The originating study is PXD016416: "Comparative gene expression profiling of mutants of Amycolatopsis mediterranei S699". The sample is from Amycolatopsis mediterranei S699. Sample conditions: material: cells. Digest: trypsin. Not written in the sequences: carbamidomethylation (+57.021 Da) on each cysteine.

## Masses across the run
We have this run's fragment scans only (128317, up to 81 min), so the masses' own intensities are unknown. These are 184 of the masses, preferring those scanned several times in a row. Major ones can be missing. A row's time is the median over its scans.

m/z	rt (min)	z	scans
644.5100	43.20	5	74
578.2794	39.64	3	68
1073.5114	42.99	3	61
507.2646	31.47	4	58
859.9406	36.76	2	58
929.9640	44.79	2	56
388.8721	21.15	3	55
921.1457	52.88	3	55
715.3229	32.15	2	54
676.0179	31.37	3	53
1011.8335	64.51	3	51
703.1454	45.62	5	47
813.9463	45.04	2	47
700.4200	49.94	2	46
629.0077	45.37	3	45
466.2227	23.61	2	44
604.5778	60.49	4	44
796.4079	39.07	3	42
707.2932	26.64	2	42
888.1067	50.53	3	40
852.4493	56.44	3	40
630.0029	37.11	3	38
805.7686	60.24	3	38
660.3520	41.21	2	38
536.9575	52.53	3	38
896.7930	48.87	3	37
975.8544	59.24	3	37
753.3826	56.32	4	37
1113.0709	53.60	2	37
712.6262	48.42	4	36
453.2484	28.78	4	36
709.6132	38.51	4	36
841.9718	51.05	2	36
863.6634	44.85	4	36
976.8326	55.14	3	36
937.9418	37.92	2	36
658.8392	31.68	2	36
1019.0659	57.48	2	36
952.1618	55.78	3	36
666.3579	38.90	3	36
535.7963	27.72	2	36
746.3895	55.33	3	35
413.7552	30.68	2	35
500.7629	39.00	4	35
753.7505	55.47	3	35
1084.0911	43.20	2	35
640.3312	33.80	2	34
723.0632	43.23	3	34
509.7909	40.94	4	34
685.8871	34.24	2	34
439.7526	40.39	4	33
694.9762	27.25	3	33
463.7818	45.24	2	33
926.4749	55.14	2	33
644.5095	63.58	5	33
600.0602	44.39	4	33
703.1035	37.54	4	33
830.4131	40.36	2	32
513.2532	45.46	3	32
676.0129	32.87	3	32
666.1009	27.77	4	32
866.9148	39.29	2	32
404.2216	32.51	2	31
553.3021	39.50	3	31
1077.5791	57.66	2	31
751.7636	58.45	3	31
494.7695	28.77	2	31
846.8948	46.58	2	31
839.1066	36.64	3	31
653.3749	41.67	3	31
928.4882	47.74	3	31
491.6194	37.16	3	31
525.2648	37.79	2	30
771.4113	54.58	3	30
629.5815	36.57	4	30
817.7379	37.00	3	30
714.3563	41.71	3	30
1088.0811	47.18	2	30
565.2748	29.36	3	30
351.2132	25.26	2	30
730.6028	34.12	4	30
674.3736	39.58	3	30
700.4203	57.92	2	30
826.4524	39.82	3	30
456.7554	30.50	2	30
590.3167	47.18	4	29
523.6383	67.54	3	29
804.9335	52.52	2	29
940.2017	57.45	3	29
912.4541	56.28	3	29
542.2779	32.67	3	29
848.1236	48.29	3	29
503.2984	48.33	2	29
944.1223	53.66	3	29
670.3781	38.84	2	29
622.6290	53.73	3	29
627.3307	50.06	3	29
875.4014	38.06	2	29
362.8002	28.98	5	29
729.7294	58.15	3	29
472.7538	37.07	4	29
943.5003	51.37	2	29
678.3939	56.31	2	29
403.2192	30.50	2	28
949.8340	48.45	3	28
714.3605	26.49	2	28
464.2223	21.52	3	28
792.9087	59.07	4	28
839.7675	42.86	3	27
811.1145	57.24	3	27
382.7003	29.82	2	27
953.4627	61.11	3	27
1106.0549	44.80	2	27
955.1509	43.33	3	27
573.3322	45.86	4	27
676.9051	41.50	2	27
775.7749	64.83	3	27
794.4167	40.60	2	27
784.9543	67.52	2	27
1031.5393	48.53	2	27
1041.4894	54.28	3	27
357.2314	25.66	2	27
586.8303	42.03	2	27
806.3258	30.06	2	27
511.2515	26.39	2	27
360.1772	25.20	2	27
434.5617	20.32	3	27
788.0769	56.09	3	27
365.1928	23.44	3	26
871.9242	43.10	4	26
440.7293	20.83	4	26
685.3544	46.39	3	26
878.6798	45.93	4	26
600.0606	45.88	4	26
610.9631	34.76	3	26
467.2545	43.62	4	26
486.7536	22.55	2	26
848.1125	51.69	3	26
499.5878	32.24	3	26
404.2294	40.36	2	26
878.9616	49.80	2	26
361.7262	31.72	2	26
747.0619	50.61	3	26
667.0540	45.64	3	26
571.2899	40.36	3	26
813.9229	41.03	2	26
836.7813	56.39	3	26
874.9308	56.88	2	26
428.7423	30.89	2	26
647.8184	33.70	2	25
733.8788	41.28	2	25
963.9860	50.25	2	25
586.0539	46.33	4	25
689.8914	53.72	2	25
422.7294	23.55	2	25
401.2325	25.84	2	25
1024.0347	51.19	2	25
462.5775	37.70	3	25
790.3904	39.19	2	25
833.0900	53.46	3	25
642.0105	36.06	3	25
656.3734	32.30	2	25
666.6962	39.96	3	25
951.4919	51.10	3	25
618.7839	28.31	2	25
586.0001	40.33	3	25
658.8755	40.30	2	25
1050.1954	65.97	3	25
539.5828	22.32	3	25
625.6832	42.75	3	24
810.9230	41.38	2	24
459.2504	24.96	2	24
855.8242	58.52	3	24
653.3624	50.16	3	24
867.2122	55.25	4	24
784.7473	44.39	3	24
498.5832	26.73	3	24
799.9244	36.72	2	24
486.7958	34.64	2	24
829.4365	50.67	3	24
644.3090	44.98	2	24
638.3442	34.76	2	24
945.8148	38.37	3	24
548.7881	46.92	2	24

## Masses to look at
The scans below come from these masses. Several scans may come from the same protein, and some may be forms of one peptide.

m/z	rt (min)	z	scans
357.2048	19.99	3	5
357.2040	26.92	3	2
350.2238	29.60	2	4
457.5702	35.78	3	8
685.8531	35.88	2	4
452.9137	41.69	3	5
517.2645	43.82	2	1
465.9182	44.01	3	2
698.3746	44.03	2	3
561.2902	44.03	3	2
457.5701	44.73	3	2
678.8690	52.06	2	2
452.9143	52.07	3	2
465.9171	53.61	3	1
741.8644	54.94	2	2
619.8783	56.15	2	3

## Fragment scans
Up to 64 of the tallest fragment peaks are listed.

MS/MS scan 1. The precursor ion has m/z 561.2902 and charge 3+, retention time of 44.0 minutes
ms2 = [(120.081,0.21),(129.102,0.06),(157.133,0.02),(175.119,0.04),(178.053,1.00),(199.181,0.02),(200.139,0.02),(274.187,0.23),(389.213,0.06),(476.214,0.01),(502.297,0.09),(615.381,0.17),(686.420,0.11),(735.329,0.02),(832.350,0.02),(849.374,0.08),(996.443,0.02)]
Fragment ions: 120.081 is Imm-F, 175.119 is y1, 200.139 is b2, 274.187 is y2, 389.213 is y3, 502.297 is y4, 615.381 is y5, 686.420 is y6, 735.329 is b7, 832.350 is b8-NH3, 849.374 is b8, 996.443 is b9
Call: AKFDSGENFALIDVR (99%)
Source protein: Probable adenylyltransferase/sulfurtransferase MoeZ (RAM_05685, A0A9R0U6I5)

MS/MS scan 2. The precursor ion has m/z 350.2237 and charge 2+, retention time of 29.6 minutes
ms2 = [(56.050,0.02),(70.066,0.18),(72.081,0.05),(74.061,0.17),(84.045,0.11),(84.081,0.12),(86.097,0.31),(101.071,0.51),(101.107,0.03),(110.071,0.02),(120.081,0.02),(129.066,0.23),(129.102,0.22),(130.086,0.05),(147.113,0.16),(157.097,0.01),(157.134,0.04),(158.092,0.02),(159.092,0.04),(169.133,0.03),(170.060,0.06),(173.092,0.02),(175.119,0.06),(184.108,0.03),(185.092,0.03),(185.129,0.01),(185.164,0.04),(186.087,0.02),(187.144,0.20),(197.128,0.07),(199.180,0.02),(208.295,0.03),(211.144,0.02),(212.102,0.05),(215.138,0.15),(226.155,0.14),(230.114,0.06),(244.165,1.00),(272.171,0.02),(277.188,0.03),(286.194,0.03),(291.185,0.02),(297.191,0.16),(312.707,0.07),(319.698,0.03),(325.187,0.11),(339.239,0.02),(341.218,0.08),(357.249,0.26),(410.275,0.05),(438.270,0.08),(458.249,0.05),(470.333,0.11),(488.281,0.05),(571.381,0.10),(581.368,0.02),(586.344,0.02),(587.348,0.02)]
Fragment ions: 70.066 is Imm-P, 74.061 is Imm-T, 84.081 is Imm-K-NH3, 86.097 is Imm-L/I, 101.071 is a2, 101.107 is Imm-K, 129.066 is b2, 129.102 is y1-H2O, 130.086 is y1-NH3, 147.113 is y1, 173.092 is internal-AT, 187.144 is internal-TL-CO, 197.128 is internal-TL-H2O, 211.144 is internal-IP, 212.102 is b3-H2O, 215.138 is internal-TL, 226.155 is y2-H2O, 230.114 is b3, 244.165 is y2, 277.188 is y5-H2O(2+), 286.194 is y5(2+), 312.707 is y6-H2O(2+), 325.187 is b4-H2O, 339.239 is y3-H2O, 341.218 is precursor-H2O(2+), 357.249 is y3, 438.270 is b5-H2O, 470.333 is y4, 571.381 is y5
Call: GATLIPK (99%)
Source protein: Probable adenylyltransferase/sulfurtransferase MoeZ (RAM_05685, A0A9R0U6I5)

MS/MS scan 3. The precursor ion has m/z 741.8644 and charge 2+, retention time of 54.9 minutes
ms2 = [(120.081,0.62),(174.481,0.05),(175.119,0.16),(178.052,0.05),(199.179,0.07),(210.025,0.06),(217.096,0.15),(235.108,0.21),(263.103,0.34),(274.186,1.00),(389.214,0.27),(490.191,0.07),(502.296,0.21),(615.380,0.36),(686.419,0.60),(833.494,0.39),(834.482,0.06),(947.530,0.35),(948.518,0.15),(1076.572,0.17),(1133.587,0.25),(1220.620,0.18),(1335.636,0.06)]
Compared with scan 1, this peptide measures about 199.13 Da lighter. The peaks in common include scan 1's y1, y2, y3, y4, y5 and y6.
Fragment ions: 120.081 is Imm-F, 175.119 is y1, 235.108 is a2, 263.103 is b2, 274.186 is y2, 389.214 is y3, 502.296 is y4, 615.380 is y5, 686.419 is y6, 833.494 is y7, 947.530 is y8, 1076.572 is y9, 1133.587 is y10, 1220.620 is y11, 1335.636 is y12
Call: FDSGENFALIDVR (99%)
Source protein: Probable adenylyltransferase/sulfurtransferase MoeZ (RAM_05685, A0A9R0U6I5)

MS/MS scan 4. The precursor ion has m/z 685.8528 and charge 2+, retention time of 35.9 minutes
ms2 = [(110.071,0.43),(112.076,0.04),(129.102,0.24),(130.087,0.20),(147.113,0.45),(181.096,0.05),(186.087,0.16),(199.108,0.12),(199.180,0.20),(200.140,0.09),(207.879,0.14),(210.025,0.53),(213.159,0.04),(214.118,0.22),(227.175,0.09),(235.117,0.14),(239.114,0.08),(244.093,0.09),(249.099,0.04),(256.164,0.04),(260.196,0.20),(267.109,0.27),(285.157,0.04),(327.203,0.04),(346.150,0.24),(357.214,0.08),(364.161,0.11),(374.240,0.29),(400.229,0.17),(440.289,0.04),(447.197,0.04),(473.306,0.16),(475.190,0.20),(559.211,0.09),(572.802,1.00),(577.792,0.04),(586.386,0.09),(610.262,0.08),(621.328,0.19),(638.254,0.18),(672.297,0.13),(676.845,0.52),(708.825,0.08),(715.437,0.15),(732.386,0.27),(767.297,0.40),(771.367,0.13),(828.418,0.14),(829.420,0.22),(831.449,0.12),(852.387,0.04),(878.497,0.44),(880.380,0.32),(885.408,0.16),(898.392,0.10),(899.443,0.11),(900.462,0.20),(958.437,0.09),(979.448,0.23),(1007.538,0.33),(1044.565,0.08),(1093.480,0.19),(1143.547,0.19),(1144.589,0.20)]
Fragment ions: 110.071 is Imm-H, 129.102 is y1-H2O, 130.087 is y1-NH3, 147.113 is y1, 199.108 is a2, 213.159 is internal-IV, 214.118 is internal-VN, 235.117 is internal-PH, 239.114 is internal-HE-CO, 249.099 is internal-HE-H2O, 260.196 is y2, 267.109 is internal-HE, 327.203 is internal-IVN, 346.150 is b3-H2O, 357.214 is y3-NH3, 364.161 is b3, 374.240 is y3, 440.289 is internal-IVNI, 473.306 is y4, 475.190 is b4-H2O, 559.211 is internal-HEYE, 572.802 is y9(2+), 586.386 is y5, 621.328 is y10(2+), 638.254 is b5-H2O, 676.845 is precursor-H2O(2+), 715.437 is y6, 767.297 is b6-H2O, 878.497 is y7, 880.380 is b7-H2O, 898.392 is b7, 979.448 is b8-H2O, 1007.538 is y8, 1144.589 is y9
Call: EPHEYEIVNIK (99%)
Source protein: Probable adenylyltransferase/sulfurtransferase MoeZ (RAM_05685, A0A9R0U6I5)

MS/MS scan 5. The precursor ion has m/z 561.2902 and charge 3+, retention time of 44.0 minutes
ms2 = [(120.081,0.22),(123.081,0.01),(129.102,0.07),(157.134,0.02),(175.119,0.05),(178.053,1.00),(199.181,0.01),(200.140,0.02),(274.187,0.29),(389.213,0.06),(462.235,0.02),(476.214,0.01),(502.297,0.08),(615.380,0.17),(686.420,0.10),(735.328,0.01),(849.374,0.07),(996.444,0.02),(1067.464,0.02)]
The same precursor as scan 1 and at about the same time. The peaks in common include scan 1's b8, b9, y1, y2, y3, y4, y5 and y6.
Fragment ions: 120.081 is Imm-F, 175.119 is y1, 200.140 is b2, 274.187 is y2, 389.213 is y3, 462.235 is b4, 502.297 is y4, 615.380 is y5, 686.420 is y6, 735.328 is b7, 849.374 is b8, 996.444 is b9
Call: AKFDSGENFALIDVR (99%)
Source protein: Probable adenylyltransferase/sulfurtransferase MoeZ (RAM_05685, A0A9R0U6I5)

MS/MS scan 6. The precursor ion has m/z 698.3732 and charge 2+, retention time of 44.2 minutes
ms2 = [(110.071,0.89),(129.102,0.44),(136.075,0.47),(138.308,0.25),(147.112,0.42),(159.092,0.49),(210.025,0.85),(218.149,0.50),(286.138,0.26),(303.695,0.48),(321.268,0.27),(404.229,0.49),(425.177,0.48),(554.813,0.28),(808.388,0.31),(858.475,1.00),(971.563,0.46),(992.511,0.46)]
Fragment ions: 110.071 is Imm-H, 129.102 is y1-H2O, 147.112 is y1, 159.092 is Imm-W, 218.149 is y2, 404.229 is y3, 425.177 is b4, 554.813 is y11(2+), 808.388 is b9, 858.475 is y9, 971.563 is y10, 992.511 is b11
Call: DATHLGGGVLAWAK (99%)
Source protein: Probable adenylyltransferase/sulfurtransferase MoeZ (RAM_05685, A0A9R0U6I5)

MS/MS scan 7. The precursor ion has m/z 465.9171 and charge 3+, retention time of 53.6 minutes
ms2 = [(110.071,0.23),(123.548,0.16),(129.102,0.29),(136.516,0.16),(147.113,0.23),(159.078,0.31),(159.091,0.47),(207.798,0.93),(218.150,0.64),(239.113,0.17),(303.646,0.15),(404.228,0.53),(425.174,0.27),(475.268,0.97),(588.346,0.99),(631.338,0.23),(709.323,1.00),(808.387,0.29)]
Same neutral mass as scan 6, in a different charge state, but 9 min later. Shared peaks include scan 6's b4, b9, y1, y2 and y3.
Fragment ions: 110.071 is Imm-H, 129.102 is y1-H2O, 147.113 is y1, 159.078 is a2, 159.091 is Imm-W, 218.150 is y2, 239.113 is internal-TH, 404.228 is y3, 425.174 is b4, 475.268 is y4, 588.346 is y5, 709.323 is b8, 808.387 is b9
Call: DATHLGGGVLAWAK (99%)
Source protein: Probable adenylyltransferase/sulfurtransferase MoeZ (RAM_05685, A0A9R0U6I5)

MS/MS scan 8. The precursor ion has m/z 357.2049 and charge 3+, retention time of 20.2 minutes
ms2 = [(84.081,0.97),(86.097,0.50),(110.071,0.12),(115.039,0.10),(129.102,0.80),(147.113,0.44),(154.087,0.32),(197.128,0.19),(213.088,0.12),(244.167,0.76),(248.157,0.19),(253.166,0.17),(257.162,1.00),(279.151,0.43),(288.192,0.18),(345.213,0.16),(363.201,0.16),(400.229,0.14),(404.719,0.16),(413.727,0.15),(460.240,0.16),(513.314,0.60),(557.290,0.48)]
Fragment ions: 84.081 is Imm-K-NH3, 86.097 is Imm-L/I, 129.102 is y1-H2O, 147.113 is y1, 213.088 is internal-DP, 244.167 is y2, 248.157 is b4-H2O(2+), 253.166 is b2-NH3, 257.162 is b4(2+), 279.151 is y5(2+), 345.213 is y3, 363.201 is b6(2+), 400.229 is internal-RKD, 404.719 is b7-H2O(2+), 413.727 is b7(2+), 460.240 is y4, 513.314 is b4, 557.290 is y5
Call: IRKDPDTPK (99%)
Source protein: Probable adenylyltransferase/sulfurtransferase MoeZ (RAM_05685, A0A9R0U6I5)

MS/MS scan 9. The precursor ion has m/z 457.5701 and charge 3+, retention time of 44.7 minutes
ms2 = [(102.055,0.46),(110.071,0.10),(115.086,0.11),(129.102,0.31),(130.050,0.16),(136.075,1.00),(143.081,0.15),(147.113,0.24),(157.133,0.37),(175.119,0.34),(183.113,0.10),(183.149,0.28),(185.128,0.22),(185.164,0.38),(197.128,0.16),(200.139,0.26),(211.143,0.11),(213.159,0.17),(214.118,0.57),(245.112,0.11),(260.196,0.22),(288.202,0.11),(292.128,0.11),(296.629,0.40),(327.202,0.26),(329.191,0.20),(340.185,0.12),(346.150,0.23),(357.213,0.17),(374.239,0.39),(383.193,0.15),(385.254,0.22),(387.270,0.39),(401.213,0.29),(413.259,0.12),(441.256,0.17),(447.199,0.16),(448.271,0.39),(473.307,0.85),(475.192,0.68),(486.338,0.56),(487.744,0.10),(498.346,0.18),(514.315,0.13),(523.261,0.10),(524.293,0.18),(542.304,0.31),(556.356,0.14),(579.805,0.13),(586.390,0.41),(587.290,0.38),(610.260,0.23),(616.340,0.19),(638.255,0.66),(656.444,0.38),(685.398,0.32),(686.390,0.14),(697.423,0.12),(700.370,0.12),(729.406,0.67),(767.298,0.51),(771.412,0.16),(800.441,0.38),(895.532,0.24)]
Same neutral mass as scan 4, at another charge, but 9 min later. Shared peaks include scan 4's y1, y2, y3, y4 and y5.
Fragment ions: 102.055 is a1, 110.071 is Imm-H, 129.102 is y1-H2O, 136.075 is Imm-Y, 147.113 is y1, 260.196 is y2, 327.202 is internal-IVN, 346.150 is b3-H2O, 357.213 is y3-NH3, 374.239 is y3, 473.307 is y4, 475.192 is b4-H2O, 586.390 is y5, 638.255 is b5-H2O, 697.423 is y6-H2O, 767.298 is b6-H2O
Call: EPHEYEIVNIK (99%)
Source protein: Probable adenylyltransferase/sulfurtransferase MoeZ (RAM_05685, A0A9R0U6I5)
Further peaks fit a co-eluting peptide: RVGGATYQVPIEVKPGR, 4+, precursor 457.51. Ions: 175.119 is y1, 329.191 is y3, 441.256 is b5, 542.304 is b6, 556.356 is y5, 685.398 is y6, 895.532 is y8

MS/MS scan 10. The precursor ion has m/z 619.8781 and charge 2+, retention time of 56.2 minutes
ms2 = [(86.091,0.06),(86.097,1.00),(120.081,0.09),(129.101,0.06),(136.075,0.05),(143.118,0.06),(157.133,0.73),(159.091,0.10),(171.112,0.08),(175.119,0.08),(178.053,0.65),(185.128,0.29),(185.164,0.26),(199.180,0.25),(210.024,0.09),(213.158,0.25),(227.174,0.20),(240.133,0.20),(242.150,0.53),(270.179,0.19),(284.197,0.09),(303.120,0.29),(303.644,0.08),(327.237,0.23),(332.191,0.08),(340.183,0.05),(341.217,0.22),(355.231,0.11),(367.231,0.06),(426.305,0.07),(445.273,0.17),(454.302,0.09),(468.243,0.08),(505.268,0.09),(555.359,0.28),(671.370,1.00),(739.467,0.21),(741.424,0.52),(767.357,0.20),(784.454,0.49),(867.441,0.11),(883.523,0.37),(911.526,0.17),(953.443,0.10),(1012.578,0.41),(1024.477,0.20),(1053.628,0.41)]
Fragment ions: 86.097 is Imm-L/I, 175.119 is y1, 199.180 is a2, 227.174 is b2, 284.197 is internal-LLG, 367.231 is b4-H2O, 555.359 is b6, 741.424 is y7, 911.526 is y9, 1012.578 is y10
Call: LLTGIGEPLLGR (90%)
Source protein: Probable adenylyltransferase/sulfurtransferase MoeZ (RAM_05685, A0A9R0U6I5)
Further peaks fit a co-eluting peptide: AIGLVLPELQGK, 2+, precursor 619.38. Ions: 185.128 is b2, 242.150 is b3, 332.191 is y3, 355.231 is b4, 445.273 is y4, 454.302 is b5, 671.370 is y6, 784.454 is y7, 883.523 is y8, 1053.628 is y10

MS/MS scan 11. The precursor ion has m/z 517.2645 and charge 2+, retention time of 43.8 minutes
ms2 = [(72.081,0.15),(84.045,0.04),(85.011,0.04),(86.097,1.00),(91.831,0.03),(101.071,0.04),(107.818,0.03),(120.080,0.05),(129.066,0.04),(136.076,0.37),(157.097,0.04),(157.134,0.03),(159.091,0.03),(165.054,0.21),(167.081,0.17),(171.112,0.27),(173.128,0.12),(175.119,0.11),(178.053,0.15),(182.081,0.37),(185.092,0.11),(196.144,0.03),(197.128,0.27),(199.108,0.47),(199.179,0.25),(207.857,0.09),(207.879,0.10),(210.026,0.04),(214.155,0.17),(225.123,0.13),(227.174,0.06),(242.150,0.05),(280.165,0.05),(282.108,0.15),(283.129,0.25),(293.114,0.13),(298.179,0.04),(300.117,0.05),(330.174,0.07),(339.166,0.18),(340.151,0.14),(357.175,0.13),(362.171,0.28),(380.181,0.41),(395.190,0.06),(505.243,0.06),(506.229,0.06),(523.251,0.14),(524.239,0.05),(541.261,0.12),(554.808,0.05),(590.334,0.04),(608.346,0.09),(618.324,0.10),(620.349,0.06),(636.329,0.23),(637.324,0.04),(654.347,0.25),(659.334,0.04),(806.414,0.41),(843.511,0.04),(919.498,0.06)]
Fragment ions: 84.045 is Imm-Q-NH3, 86.097 is Imm-L/I, 101.071 is a1, 136.076 is Imm-Y, 157.097 is internal-PS-CO, 167.081 is internal-PS-H2O, 171.112 is internal-PT-CO, 182.081 is y1, 185.092 is internal-PS, 199.108 is internal-PT, 214.155 is a2, 225.123 is b2-NH3, 242.150 is b2, 282.108 is internal-DPS-H2O, 283.129 is y2, 300.117 is internal-DPS, 339.166 is b3-H2O, 340.151 is b3-NH3, 357.175 is b3, 362.171 is y3-H2O, 380.181 is y3, 523.251 is b5-H2O, 524.239 is b5-NH3, 541.261 is b5, 636.329 is b6-H2O, 637.324 is b6-NH3, 654.347 is b6, 659.334 is y6-H2O
Call: QIDPSLPTY (99%)
Source protein: Probable adenylyltransferase/sulfurtransferase MoeZ (RAM_05685, A0A9R0U6I5)

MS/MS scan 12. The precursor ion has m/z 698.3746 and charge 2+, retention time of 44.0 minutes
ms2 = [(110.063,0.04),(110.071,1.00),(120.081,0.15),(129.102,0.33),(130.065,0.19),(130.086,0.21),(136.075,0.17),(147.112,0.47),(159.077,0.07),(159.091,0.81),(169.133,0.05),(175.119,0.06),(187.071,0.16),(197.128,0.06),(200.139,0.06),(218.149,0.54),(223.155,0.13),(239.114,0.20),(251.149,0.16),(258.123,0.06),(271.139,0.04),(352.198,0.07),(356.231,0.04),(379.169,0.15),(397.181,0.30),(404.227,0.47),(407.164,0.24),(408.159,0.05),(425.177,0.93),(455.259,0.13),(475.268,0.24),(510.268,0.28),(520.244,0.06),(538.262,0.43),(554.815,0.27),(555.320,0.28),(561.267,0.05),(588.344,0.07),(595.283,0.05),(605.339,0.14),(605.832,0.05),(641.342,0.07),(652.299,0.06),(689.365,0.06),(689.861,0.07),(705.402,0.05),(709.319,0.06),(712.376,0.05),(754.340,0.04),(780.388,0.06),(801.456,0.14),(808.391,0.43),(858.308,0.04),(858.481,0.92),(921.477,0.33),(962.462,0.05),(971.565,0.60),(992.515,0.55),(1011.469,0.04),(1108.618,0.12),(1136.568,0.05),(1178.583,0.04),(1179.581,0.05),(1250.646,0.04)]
The same precursor as scan 6 and at about the same time. Shared peaks include that scan's b9, b11, y1, y2, y3, y9, y10 and y11(2+).
Fragment ions: 110.071 is Imm-H, 129.102 is y1-H2O, 130.086 is y1-NH3, 147.112 is y1, 159.077 is a2, 159.091 is Imm-W, 187.071 is b2, 200.139 is y2-H2O, 218.149 is y2, 223.155 is internal-HL-CO, 239.114 is internal-TH, 251.149 is internal-HL, 258.123 is internal-AW, 271.139 is internal-GGGV, 352.198 is internal-THL, 397.181 is a4, 404.227 is y3, 407.164 is b4-H2O, 425.177 is b4, 475.268 is y4, 510.268 is a5, 520.244 is b5-H2O, 538.262 is b5, 554.815 is y11(2+), 555.320 is y11(2+) isotope, 588.344 is y5, 595.283 is b6, 605.339 is y12(2+), 652.299 is b7, 689.365 is precursor-H2O(2+), 689.861 is precursor-NH3(2+), 709.319 is b8, 801.456 is y8, 808.391 is b9, 858.481 is y9, 921.477 is b10, 971.565 is y10, 992.515 is b11, 1108.618 is y11, 1178.583 is b12, 1179.581 is b12 isotope
Call: DATHLGGGVLAWAK (99%)
Source protein: Probable adenylyltransferase/sulfurtransferase MoeZ (RAM_05685, A0A9R0U6I5)

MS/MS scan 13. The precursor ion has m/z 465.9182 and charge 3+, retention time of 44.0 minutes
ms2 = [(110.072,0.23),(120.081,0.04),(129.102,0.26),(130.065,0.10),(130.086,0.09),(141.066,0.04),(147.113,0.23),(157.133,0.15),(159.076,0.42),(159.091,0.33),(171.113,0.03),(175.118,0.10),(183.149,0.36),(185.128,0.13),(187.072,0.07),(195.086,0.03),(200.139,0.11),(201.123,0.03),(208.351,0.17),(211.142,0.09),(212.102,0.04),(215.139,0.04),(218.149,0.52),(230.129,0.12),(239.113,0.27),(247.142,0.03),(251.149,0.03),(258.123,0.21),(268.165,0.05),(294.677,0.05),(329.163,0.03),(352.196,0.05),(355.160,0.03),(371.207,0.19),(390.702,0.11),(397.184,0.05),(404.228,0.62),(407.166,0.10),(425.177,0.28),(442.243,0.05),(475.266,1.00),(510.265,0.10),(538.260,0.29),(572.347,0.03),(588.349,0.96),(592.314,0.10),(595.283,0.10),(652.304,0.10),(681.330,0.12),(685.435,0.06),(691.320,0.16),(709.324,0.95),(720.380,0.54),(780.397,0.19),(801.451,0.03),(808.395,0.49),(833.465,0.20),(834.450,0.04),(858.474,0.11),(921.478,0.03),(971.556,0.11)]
The same neutral mass as scan 6, in a different charge state and at about the same time. The peaks in common include that scan's b4, b9, y1, y2, y3, y9 and y10.
Fragment ions: 110.072 is Imm-H, 129.102 is y1-H2O, 130.086 is y1-NH3, 147.113 is y1, 157.133 is internal-LA-CO, 159.076 is a2, 159.091 is Imm-W, 171.113 is internal-LG, 185.128 is internal-LA, 187.072 is b2, 200.139 is y2-H2O, 201.123 is y2-NH3, 218.149 is y2, 230.129 is internal-AW-CO, 239.113 is internal-TH, 251.149 is internal-HL, 258.123 is internal-AW, 294.677 is y5(2+), 329.163 is internal-AWA, 352.196 is internal-THL, 371.207 is internal-LAW, 397.184 is a4, 404.228 is y3, 407.166 is b4-H2O, 425.177 is b4, 442.243 is internal-LAWA, 475.266 is y4, 510.265 is a5, 538.260 is b5, 588.349 is y5, 595.283 is b6, 652.304 is b7, 681.330 is a8, 691.320 is b8-H2O, 709.324 is b8, 780.397 is a9, 808.395 is b9, 858.474 is y9, 921.478 is b10, 971.556 is y10
Call: DATHLGGGVLAWAK (99%)
Source protein: Probable adenylyltransferase/sulfurtransferase MoeZ (RAM_05685, A0A9R0U6I5)

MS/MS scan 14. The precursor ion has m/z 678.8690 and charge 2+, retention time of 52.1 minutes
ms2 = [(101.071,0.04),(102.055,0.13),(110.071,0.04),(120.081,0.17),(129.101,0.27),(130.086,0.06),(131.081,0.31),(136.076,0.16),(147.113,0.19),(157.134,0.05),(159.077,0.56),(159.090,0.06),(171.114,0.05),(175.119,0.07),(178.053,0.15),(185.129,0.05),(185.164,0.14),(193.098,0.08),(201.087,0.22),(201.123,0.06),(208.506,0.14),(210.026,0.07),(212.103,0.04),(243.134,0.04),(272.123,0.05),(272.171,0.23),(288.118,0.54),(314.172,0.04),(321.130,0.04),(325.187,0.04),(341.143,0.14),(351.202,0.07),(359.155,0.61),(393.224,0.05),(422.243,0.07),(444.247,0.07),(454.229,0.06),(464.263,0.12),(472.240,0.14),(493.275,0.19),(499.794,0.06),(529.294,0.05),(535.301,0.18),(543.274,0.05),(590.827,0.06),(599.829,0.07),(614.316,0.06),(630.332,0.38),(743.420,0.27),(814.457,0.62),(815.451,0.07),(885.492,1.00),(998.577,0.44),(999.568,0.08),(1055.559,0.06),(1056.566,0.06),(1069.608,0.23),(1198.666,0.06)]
Fragment ions: 102.055 is Imm-E, 110.071 is Imm-H, 120.081 is Imm-F, 129.101 is y1-H2O, 130.086 is y1-NH3, 131.081 is a2, 147.113 is y1, 157.134 is internal-AL-CO, 159.077 is b2, 185.129 is internal-AL, 201.087 is internal-AE, 272.123 is internal-AEA, 288.118 is b3, 314.172 is internal-EAL, 341.143 is b4-H2O, 351.202 is y3, 359.155 is b4, 393.224 is internal-AALH, 422.243 is y4, 444.247 is a5, 454.229 is b5-H2O, 472.240 is b5, 493.275 is y5, 499.794 is y10(2+), 535.301 is y11(2+), 543.274 is b6, 590.827 is y12-H2O(2+), 599.829 is y12(2+), 614.316 is b7, 630.332 is y6, 743.420 is y7, 814.457 is y8, 885.492 is y9, 998.577 is y10, 1069.608 is y11, 1198.666 is y12
Call: SAEALAALHAAGFK (99%)
Source protein: Probable adenylyltransferase/sulfurtransferase MoeZ (RAM_05685, A0A9R0U6I5)

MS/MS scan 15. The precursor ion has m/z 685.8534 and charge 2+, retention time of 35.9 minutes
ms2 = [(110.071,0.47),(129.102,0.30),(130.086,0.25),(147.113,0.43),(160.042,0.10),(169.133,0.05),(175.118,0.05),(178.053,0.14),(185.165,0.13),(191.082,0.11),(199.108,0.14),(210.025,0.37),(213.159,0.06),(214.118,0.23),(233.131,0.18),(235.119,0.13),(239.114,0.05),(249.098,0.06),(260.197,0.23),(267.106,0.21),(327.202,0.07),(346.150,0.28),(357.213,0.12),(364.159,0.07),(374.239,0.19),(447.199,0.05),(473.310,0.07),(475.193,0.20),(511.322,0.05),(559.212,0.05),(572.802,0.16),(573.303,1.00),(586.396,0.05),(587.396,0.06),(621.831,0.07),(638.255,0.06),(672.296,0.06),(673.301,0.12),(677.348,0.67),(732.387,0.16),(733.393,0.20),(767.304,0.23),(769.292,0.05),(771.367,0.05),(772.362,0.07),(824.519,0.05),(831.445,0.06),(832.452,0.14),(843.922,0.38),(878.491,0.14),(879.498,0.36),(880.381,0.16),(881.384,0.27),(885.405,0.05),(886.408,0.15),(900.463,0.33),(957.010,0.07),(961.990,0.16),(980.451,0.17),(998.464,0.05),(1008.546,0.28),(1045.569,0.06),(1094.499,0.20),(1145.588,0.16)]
Same precursor as scan 4 and at about the same time. Shared peaks include scan 4's b3, y1, y2, y3, y4, y5, y7 and y9(2+).
Fragment ions: 110.071 is Imm-H, 129.102 is y1-H2O, 130.086 is y1-NH3, 147.113 is y1, 199.108 is a2, 260.197 is y2, 327.202 is internal-IVN, 346.150 is b3-H2O, 357.213 is y3-NH3, 364.159 is b3, 374.239 is y3, 473.310 is y4, 475.193 is b4-H2O, 559.212 is internal-HEYE, 572.802 is y9(2+), 586.396 is y5, 638.255 is b5-H2O, 677.348 is precursor-NH3(2+), 767.304 is b6-H2O, 878.491 is y7, 880.381 is b7-H2O
Call: EPHEYEIVNIK (99%)
Source protein: Probable adenylyltransferase/sulfurtransferase MoeZ (RAM_05685, A0A9R0U6I5)

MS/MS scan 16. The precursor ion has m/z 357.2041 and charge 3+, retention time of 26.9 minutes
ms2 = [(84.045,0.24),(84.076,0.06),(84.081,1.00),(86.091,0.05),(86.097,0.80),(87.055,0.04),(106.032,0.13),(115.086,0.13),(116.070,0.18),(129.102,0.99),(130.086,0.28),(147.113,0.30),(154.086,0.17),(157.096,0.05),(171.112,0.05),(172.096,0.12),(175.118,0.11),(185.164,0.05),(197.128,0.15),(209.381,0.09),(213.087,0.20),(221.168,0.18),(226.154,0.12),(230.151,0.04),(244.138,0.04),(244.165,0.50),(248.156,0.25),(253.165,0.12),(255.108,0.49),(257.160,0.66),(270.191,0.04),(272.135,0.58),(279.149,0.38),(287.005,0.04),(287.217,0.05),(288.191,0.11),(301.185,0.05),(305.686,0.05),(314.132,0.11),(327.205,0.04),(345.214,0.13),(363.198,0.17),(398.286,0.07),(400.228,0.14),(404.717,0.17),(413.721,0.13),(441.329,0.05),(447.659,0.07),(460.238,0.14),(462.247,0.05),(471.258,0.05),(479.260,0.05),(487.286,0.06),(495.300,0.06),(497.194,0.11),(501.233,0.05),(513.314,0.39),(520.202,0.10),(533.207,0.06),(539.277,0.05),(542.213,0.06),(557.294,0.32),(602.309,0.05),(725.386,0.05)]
Same precursor as scan 8, but 7 min later. Recurring here: that scan's b6(2+), b7(2+), y1, y2, y3, y4, y5 and y5(2+).
Fragment ions: 84.081 is Imm-K-NH3, 86.097 is Imm-L/I, 129.102 is y1-H2O, 130.086 is y1-NH3, 147.113 is y1, 213.087 is internal-DP, 226.154 is y2-H2O, 244.165 is y2, 248.156 is b4-H2O(2+), 253.165 is b2-NH3, 257.160 is b4(2+), 270.191 is b2, 279.149 is y5(2+), 305.686 is b5(2+), 314.132 is internal-PDT, 327.205 is y3-H2O, 345.214 is y3, 363.198 is b6(2+), 398.286 is b3, 400.228 is internal-RKD, 404.717 is b7-H2O(2+), 413.721 is b7(2+), 460.238 is y4, 462.247 is b8(2+), 495.300 is b4-H2O, 513.314 is b4, 539.277 is y5-H2O, 557.294 is y5, 725.386 is b6
Call: IRKDPDTPK (99%)
Source protein: Probable adenylyltransferase/sulfurtransferase MoeZ (RAM_05685, A0A9R0U6I5)

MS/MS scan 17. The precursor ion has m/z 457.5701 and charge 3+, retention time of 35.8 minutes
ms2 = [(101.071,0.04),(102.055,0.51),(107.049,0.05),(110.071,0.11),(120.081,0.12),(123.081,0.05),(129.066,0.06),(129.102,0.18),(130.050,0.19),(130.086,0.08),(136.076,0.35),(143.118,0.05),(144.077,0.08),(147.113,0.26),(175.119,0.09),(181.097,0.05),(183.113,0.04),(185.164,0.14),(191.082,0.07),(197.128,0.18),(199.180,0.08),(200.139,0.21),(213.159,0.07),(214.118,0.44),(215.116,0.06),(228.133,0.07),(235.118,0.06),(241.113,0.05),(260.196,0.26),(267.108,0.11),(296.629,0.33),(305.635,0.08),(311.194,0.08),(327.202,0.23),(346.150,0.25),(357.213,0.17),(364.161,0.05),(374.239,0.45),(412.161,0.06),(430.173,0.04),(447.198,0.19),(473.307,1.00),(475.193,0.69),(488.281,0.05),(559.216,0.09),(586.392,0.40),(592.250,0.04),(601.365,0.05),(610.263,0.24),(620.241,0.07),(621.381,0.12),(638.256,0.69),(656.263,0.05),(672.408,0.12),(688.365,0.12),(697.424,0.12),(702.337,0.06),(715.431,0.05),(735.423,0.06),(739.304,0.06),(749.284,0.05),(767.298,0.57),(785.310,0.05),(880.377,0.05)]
Same precursor as scan 9, but 9 min earlier. Shared peaks include that scan's y1, y2, y3, y4 and y5.
Fragment ions: 102.055 is a1, 110.071 is Imm-H, 129.102 is y1-H2O, 130.086 is y1-NH3, 136.076 is Imm-Y, 147.113 is y1, 185.164 is internal-IV-CO, 200.139 is internal-NI-CO, 213.159 is internal-IV, 214.118 is internal-VN, 228.133 is internal-NI, 235.118 is internal-PH, 260.196 is y2, 267.108 is internal-HE, 327.202 is internal-IVN, 346.150 is b3-H2O, 357.213 is y3-NH3, 364.161 is b3, 374.239 is y3, 412.161 is internal-HEY-H2O, 430.173 is internal-HEY, 473.307 is y4, 475.193 is b4-H2O, 559.216 is internal-HEYE, 586.392 is y5, 638.256 is b5-H2O, 656.263 is b5, 697.424 is y6-H2O, 715.431 is y6, 767.298 is b6-H2O, 785.310 is b6, 880.377 is b7-H2O
Call: EPHEYEIVNIK (99%)
Source protein: Probable adenylyltransferase/sulfurtransferase MoeZ (RAM_05685, A0A9R0U6I5)

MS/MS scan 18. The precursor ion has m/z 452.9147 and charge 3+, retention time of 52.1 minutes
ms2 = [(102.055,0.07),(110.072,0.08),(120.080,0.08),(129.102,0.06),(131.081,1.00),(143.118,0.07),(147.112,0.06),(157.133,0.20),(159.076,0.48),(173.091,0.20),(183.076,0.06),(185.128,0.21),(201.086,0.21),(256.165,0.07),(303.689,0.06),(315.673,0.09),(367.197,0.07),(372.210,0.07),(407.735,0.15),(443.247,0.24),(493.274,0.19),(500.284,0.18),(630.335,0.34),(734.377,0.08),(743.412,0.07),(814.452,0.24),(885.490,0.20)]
The same neutral mass as scan 14, at another charge and at about the same time. Recurring here: that scan's b2, y1, y5, y6, y7, y8 and y9.
Fragment ions: 102.055 is Imm-E, 110.072 is Imm-H, 120.080 is Imm-F, 129.102 is y1-H2O, 131.081 is a2, 147.112 is y1, 157.133 is internal-AL-CO, 159.076 is b2, 173.091 is internal-AE-CO, 183.076 is internal-AE-H2O, 185.128 is internal-AL, 201.086 is internal-AE, 256.165 is internal-ALA, 315.673 is y6(2+), 372.210 is y7(2+), 407.735 is y8(2+), 443.247 is y9(2+), 493.274 is y5, 630.335 is y6, 743.412 is y7, 814.452 is y8, 885.490 is y9
Call: SAEALAALHAAGFK (99%)
Source protein: Probable adenylyltransferase/sulfurtransferase MoeZ (RAM_05685, A0A9R0U6I5)

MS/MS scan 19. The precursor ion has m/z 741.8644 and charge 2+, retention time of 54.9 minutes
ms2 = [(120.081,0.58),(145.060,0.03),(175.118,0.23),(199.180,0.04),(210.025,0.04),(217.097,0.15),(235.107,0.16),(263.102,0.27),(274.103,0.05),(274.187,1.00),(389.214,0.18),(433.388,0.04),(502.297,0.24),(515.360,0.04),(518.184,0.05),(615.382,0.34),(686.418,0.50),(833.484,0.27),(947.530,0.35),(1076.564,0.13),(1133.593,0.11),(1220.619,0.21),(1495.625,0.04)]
Same precursor as scan 3 and at about the same time. The peaks in common include scan 3's y4, y5, y6, y7, y8, y9, y10 and y11.
Fragment ions: 120.081 is Imm-F, 145.060 is internal-SG, 175.118 is y1, 235.107 is a2, 263.102 is b2, 274.103 is internal-SGE, 274.187 is y2, 389.214 is y3, 502.297 is y4, 518.184 is b5-H2O, 615.382 is y5, 686.418 is y6, 833.484 is y7, 947.530 is y8, 1076.564 is y9, 1133.593 is y10, 1220.619 is y11
Call: FDSGENFALIDVR (99%)
Source protein: Probable adenylyltransferase/sulfurtransferase MoeZ (RAM_05685, A0A9R0U6I5)

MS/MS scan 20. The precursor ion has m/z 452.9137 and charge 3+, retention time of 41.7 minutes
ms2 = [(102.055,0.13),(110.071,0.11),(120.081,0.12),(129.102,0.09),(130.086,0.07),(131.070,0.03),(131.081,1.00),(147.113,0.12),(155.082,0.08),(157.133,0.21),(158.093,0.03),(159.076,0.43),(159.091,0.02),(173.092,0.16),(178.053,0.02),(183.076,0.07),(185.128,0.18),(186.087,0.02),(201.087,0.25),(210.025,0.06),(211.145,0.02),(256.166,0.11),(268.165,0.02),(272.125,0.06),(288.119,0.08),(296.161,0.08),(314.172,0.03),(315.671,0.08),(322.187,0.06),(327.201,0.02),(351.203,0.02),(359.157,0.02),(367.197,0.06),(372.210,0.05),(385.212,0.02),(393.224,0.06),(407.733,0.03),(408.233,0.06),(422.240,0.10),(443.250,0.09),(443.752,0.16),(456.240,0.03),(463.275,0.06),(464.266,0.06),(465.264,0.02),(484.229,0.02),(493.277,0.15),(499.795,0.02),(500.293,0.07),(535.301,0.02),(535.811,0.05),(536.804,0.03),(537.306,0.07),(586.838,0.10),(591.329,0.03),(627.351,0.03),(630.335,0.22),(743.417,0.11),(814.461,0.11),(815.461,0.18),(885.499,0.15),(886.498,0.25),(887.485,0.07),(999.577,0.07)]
The same precursor as scan 18, but 10 min earlier. Shared peaks include scan 18's y6, y6(2+), y7, y7(2+), y8, y8(2+), y9 and y9(2+).
Fragment ions: 102.055 is Imm-E, 110.071 is Imm-H, 120.081 is Imm-F, 129.102 is y1-H2O, 130.086 is y1-NH3, 131.081 is a2, 147.113 is y1, 157.133 is internal-AL-CO, 159.076 is b2, 173.092 is internal-AE-CO, 183.076 is internal-AE-H2O, 185.128 is internal-AL, 201.087 is internal-AE, 256.166 is internal-ALA, 272.125 is internal-AEA, 288.119 is b3, 296.161 is internal-EAL-H2O, 314.172 is internal-EAL, 315.671 is y6(2+), 322.187 is internal-ALH, 327.201 is internal-ALAA, 351.203 is y3, 359.157 is b4, 372.210 is y7(2+), 393.224 is internal-AALH, 407.733 is y8(2+), 422.240 is y4, 443.250 is y9(2+), 493.277 is y5, 499.795 is y10(2+), 630.335 is y6, 743.417 is y7, 814.461 is y8, 885.499 is y9
Call: SAEALAALHAAGFK (99%)
Source protein: Probable adenylyltransferase/sulfurtransferase MoeZ (RAM_05685, A0A9R0U6I5)

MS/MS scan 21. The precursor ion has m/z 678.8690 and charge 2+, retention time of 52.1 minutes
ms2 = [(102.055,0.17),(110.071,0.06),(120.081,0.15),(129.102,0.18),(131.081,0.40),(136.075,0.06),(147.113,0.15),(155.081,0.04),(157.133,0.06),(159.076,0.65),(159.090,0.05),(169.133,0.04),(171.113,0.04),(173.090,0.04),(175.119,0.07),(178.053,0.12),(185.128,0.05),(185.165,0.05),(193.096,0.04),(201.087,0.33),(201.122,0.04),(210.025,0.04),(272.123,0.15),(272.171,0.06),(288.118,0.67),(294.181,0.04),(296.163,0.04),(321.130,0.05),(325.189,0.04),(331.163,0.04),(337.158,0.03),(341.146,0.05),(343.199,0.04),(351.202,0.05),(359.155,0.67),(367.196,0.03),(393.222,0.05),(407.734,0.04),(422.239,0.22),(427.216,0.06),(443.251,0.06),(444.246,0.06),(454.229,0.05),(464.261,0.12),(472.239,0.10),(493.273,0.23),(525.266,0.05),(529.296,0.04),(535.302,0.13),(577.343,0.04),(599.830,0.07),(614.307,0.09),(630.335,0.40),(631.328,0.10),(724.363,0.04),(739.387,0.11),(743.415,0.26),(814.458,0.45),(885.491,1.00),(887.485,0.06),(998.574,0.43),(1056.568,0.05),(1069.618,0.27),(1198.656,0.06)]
Same precursor as scan 14 and at about the same time. The peaks in common include that scan's y6, y7, y8, y9, y10, y11, y12 and y12(2+).
Fragment ions: 102.055 is Imm-E, 110.071 is Imm-H, 120.081 is Imm-F, 129.102 is y1-H2O, 131.081 is a2, 147.113 is y1, 157.133 is internal-AL-CO, 159.076 is b2, 173.090 is internal-AE-CO, 185.128 is internal-AL, 201.087 is internal-AE, 272.123 is internal-AEA, 288.118 is b3, 294.181 is y2, 331.163 is a4, 337.158 is internal-HAAG, 341.146 is b4-H2O, 351.202 is y3, 359.155 is b4, 393.222 is internal-AALH, 407.734 is y8(2+), 422.239 is y4, 443.251 is y9(2+), 444.246 is a5, 454.229 is b5-H2O, 472.239 is b5, 493.273 is y5, 525.266 is b6-H2O, 599.830 is y12(2+), 614.307 is b7, 630.335 is y6, 743.415 is y7, 814.458 is y8, 885.491 is y9, 998.574 is y10, 1069.618 is y11, 1198.656 is y12
Call: SAEALAALHAAGFK (99%)
Source protein: Probable adenylyltransferase/sulfurtransferase MoeZ (RAM_05685, A0A9R0U6I5)

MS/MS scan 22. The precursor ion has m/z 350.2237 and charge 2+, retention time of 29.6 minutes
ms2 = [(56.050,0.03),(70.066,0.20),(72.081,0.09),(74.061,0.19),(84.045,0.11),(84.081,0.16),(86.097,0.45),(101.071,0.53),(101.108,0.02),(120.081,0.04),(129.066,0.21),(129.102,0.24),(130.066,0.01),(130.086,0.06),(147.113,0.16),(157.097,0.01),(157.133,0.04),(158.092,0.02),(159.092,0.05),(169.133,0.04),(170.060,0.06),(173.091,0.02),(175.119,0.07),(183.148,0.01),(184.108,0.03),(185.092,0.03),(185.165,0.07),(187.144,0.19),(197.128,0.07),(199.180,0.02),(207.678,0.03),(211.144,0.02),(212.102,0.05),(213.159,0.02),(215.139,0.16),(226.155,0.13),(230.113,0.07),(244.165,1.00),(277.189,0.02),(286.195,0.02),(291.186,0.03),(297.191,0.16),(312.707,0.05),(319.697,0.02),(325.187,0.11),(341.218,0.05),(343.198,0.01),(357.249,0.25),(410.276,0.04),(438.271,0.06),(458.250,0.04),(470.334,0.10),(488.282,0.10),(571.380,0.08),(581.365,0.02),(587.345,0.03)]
Same precursor as scan 2 and at about the same time. Shared peaks include scan 2's b2, b3, y1, y2, y3, y4, y5 and y5(2+).
Fragment ions: 70.066 is Imm-P, 74.061 is Imm-T, 84.081 is Imm-K-NH3, 86.097 is Imm-L/I, 101.071 is a2, 101.108 is Imm-K, 129.066 is b2, 129.102 is y1-H2O, 130.086 is y1-NH3, 147.113 is y1, 173.091 is internal-AT, 183.148 is internal-IP-CO, 187.144 is internal-TL-CO, 197.128 is internal-TL-H2O, 211.144 is internal-IP, 212.102 is b3-H2O, 215.139 is internal-TL, 226.155 is y2-H2O, 230.113 is b3, 244.165 is y2, 277.189 is y5-H2O(2+), 286.195 is y5(2+), 312.707 is y6-H2O(2+), 325.187 is b4-H2O, 341.218 is precursor-H2O(2+), 343.198 is b4, 357.249 is y3, 438.271 is b5-H2O, 470.334 is y4, 571.380 is y5
Call: GATLIPK (99%)
Source protein: Probable adenylyltransferase/sulfurtransferase MoeZ (RAM_05685, A0A9R0U6I5)

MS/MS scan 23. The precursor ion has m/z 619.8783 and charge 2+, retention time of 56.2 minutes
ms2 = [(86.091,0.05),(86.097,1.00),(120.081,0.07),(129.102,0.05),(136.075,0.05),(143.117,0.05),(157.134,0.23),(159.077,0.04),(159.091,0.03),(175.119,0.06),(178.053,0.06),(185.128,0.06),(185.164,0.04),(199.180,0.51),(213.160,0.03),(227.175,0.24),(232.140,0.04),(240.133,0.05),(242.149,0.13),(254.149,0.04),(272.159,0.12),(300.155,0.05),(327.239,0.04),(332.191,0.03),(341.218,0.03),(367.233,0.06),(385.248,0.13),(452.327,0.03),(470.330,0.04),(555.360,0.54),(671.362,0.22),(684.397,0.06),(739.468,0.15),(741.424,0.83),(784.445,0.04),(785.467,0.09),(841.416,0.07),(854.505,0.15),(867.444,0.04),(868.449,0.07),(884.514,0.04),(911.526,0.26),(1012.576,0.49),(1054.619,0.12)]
The same precursor as scan 10 and at about the same time. Shared peaks include scan 10's b2, y1, y7, y9 and y10.
Fragment ions: 86.097 is Imm-L/I, 159.077 is internal-TG, 175.119 is y1, 199.180 is a2, 227.175 is b2, 232.140 is y2, 254.149 is internal-LTG-H2O, 272.159 is internal-LTG, 300.155 is internal-IGE, 367.233 is b4-H2O, 385.248 is b4, 684.397 is b7, 741.424 is y7, 854.505 is y8, 911.526 is y9, 1012.576 is y10
Call: LLTGIGEPLLGR (99%)
Source protein: Probable adenylyltransferase/sulfurtransferase MoeZ (RAM_05685, A0A9R0U6I5)

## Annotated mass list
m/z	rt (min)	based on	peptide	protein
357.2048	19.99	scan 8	IRKDPDTPK	Probable adenylyltransferase/sulfurtransferase MoeZ (A0A9R0U6I5)
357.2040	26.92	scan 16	IRKDPDTPK	Probable adenylyltransferase/sulfurtransferase MoeZ (A0A9R0U6I5)
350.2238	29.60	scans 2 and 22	GATLIPK	Probable adenylyltransferase/sulfurtransferase MoeZ (A0A9R0U6I5)
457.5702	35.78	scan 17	EPHEYEIVNIK	Probable adenylyltransferase/sulfurtransferase MoeZ (A0A9R0U6I5)
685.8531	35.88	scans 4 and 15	EPHEYEIVNIK	Probable adenylyltransferase/sulfurtransferase MoeZ (A0A9R0U6I5)
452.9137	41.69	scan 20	SAEALAALHAAGFK	Probable adenylyltransferase/sulfurtransferase MoeZ (A0A9R0U6I5)
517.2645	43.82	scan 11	QIDPSLPTY	Probable adenylyltransferase/sulfurtransferase MoeZ (A0A9R0U6I5)
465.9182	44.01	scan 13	DATHLGGGVLAWAK	Probable adenylyltransferase/sulfurtransferase MoeZ (A0A9R0U6I5)
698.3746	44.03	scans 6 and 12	DATHLGGGVLAWAK	Probable adenylyltransferase/sulfurtransferase MoeZ (A0A9R0U6I5)
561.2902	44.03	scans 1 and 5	AKFDSGENFALIDVR	Probable adenylyltransferase/sulfurtransferase MoeZ (A0A9R0U6I5)
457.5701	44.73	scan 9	EPHEYEIVNIK	Probable adenylyltransferase/sulfurtransferase MoeZ (A0A9R0U6I5)
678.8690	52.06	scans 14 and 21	SAEALAALHAAGFK	Probable adenylyltransferase/sulfurtransferase MoeZ (A0A9R0U6I5)
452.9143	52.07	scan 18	SAEALAALHAAGFK	Probable adenylyltransferase/sulfurtransferase MoeZ (A0A9R0U6I5)
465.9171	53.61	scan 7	DATHLGGGVLAWAK	Probable adenylyltransferase/sulfurtransferase MoeZ (A0A9R0U6I5)
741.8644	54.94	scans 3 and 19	FDSGENFALIDVR	Probable adenylyltransferase/sulfurtransferase MoeZ (A0A9R0U6I5)
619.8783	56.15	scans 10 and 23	LLTGIGEPLLGR	Probable adenylyltransferase/sulfurtransferase MoeZ (A0A9R0U6I5)

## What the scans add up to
- Scans 1, 2, 3, 4, 5, 6, 7, 8, 9, 10, 11, 12, 13, 14, 15, 16, 17, 18, 19, 20, 21, 22 and 23: 9 peptides of Probable adenylyltransferase/sulfurtransferase MoeZ (RAM_05685, A0A9R0U6I5). These scans cover residues 226-237, 253-261, 295-327 and 355-391 of its 391 residues.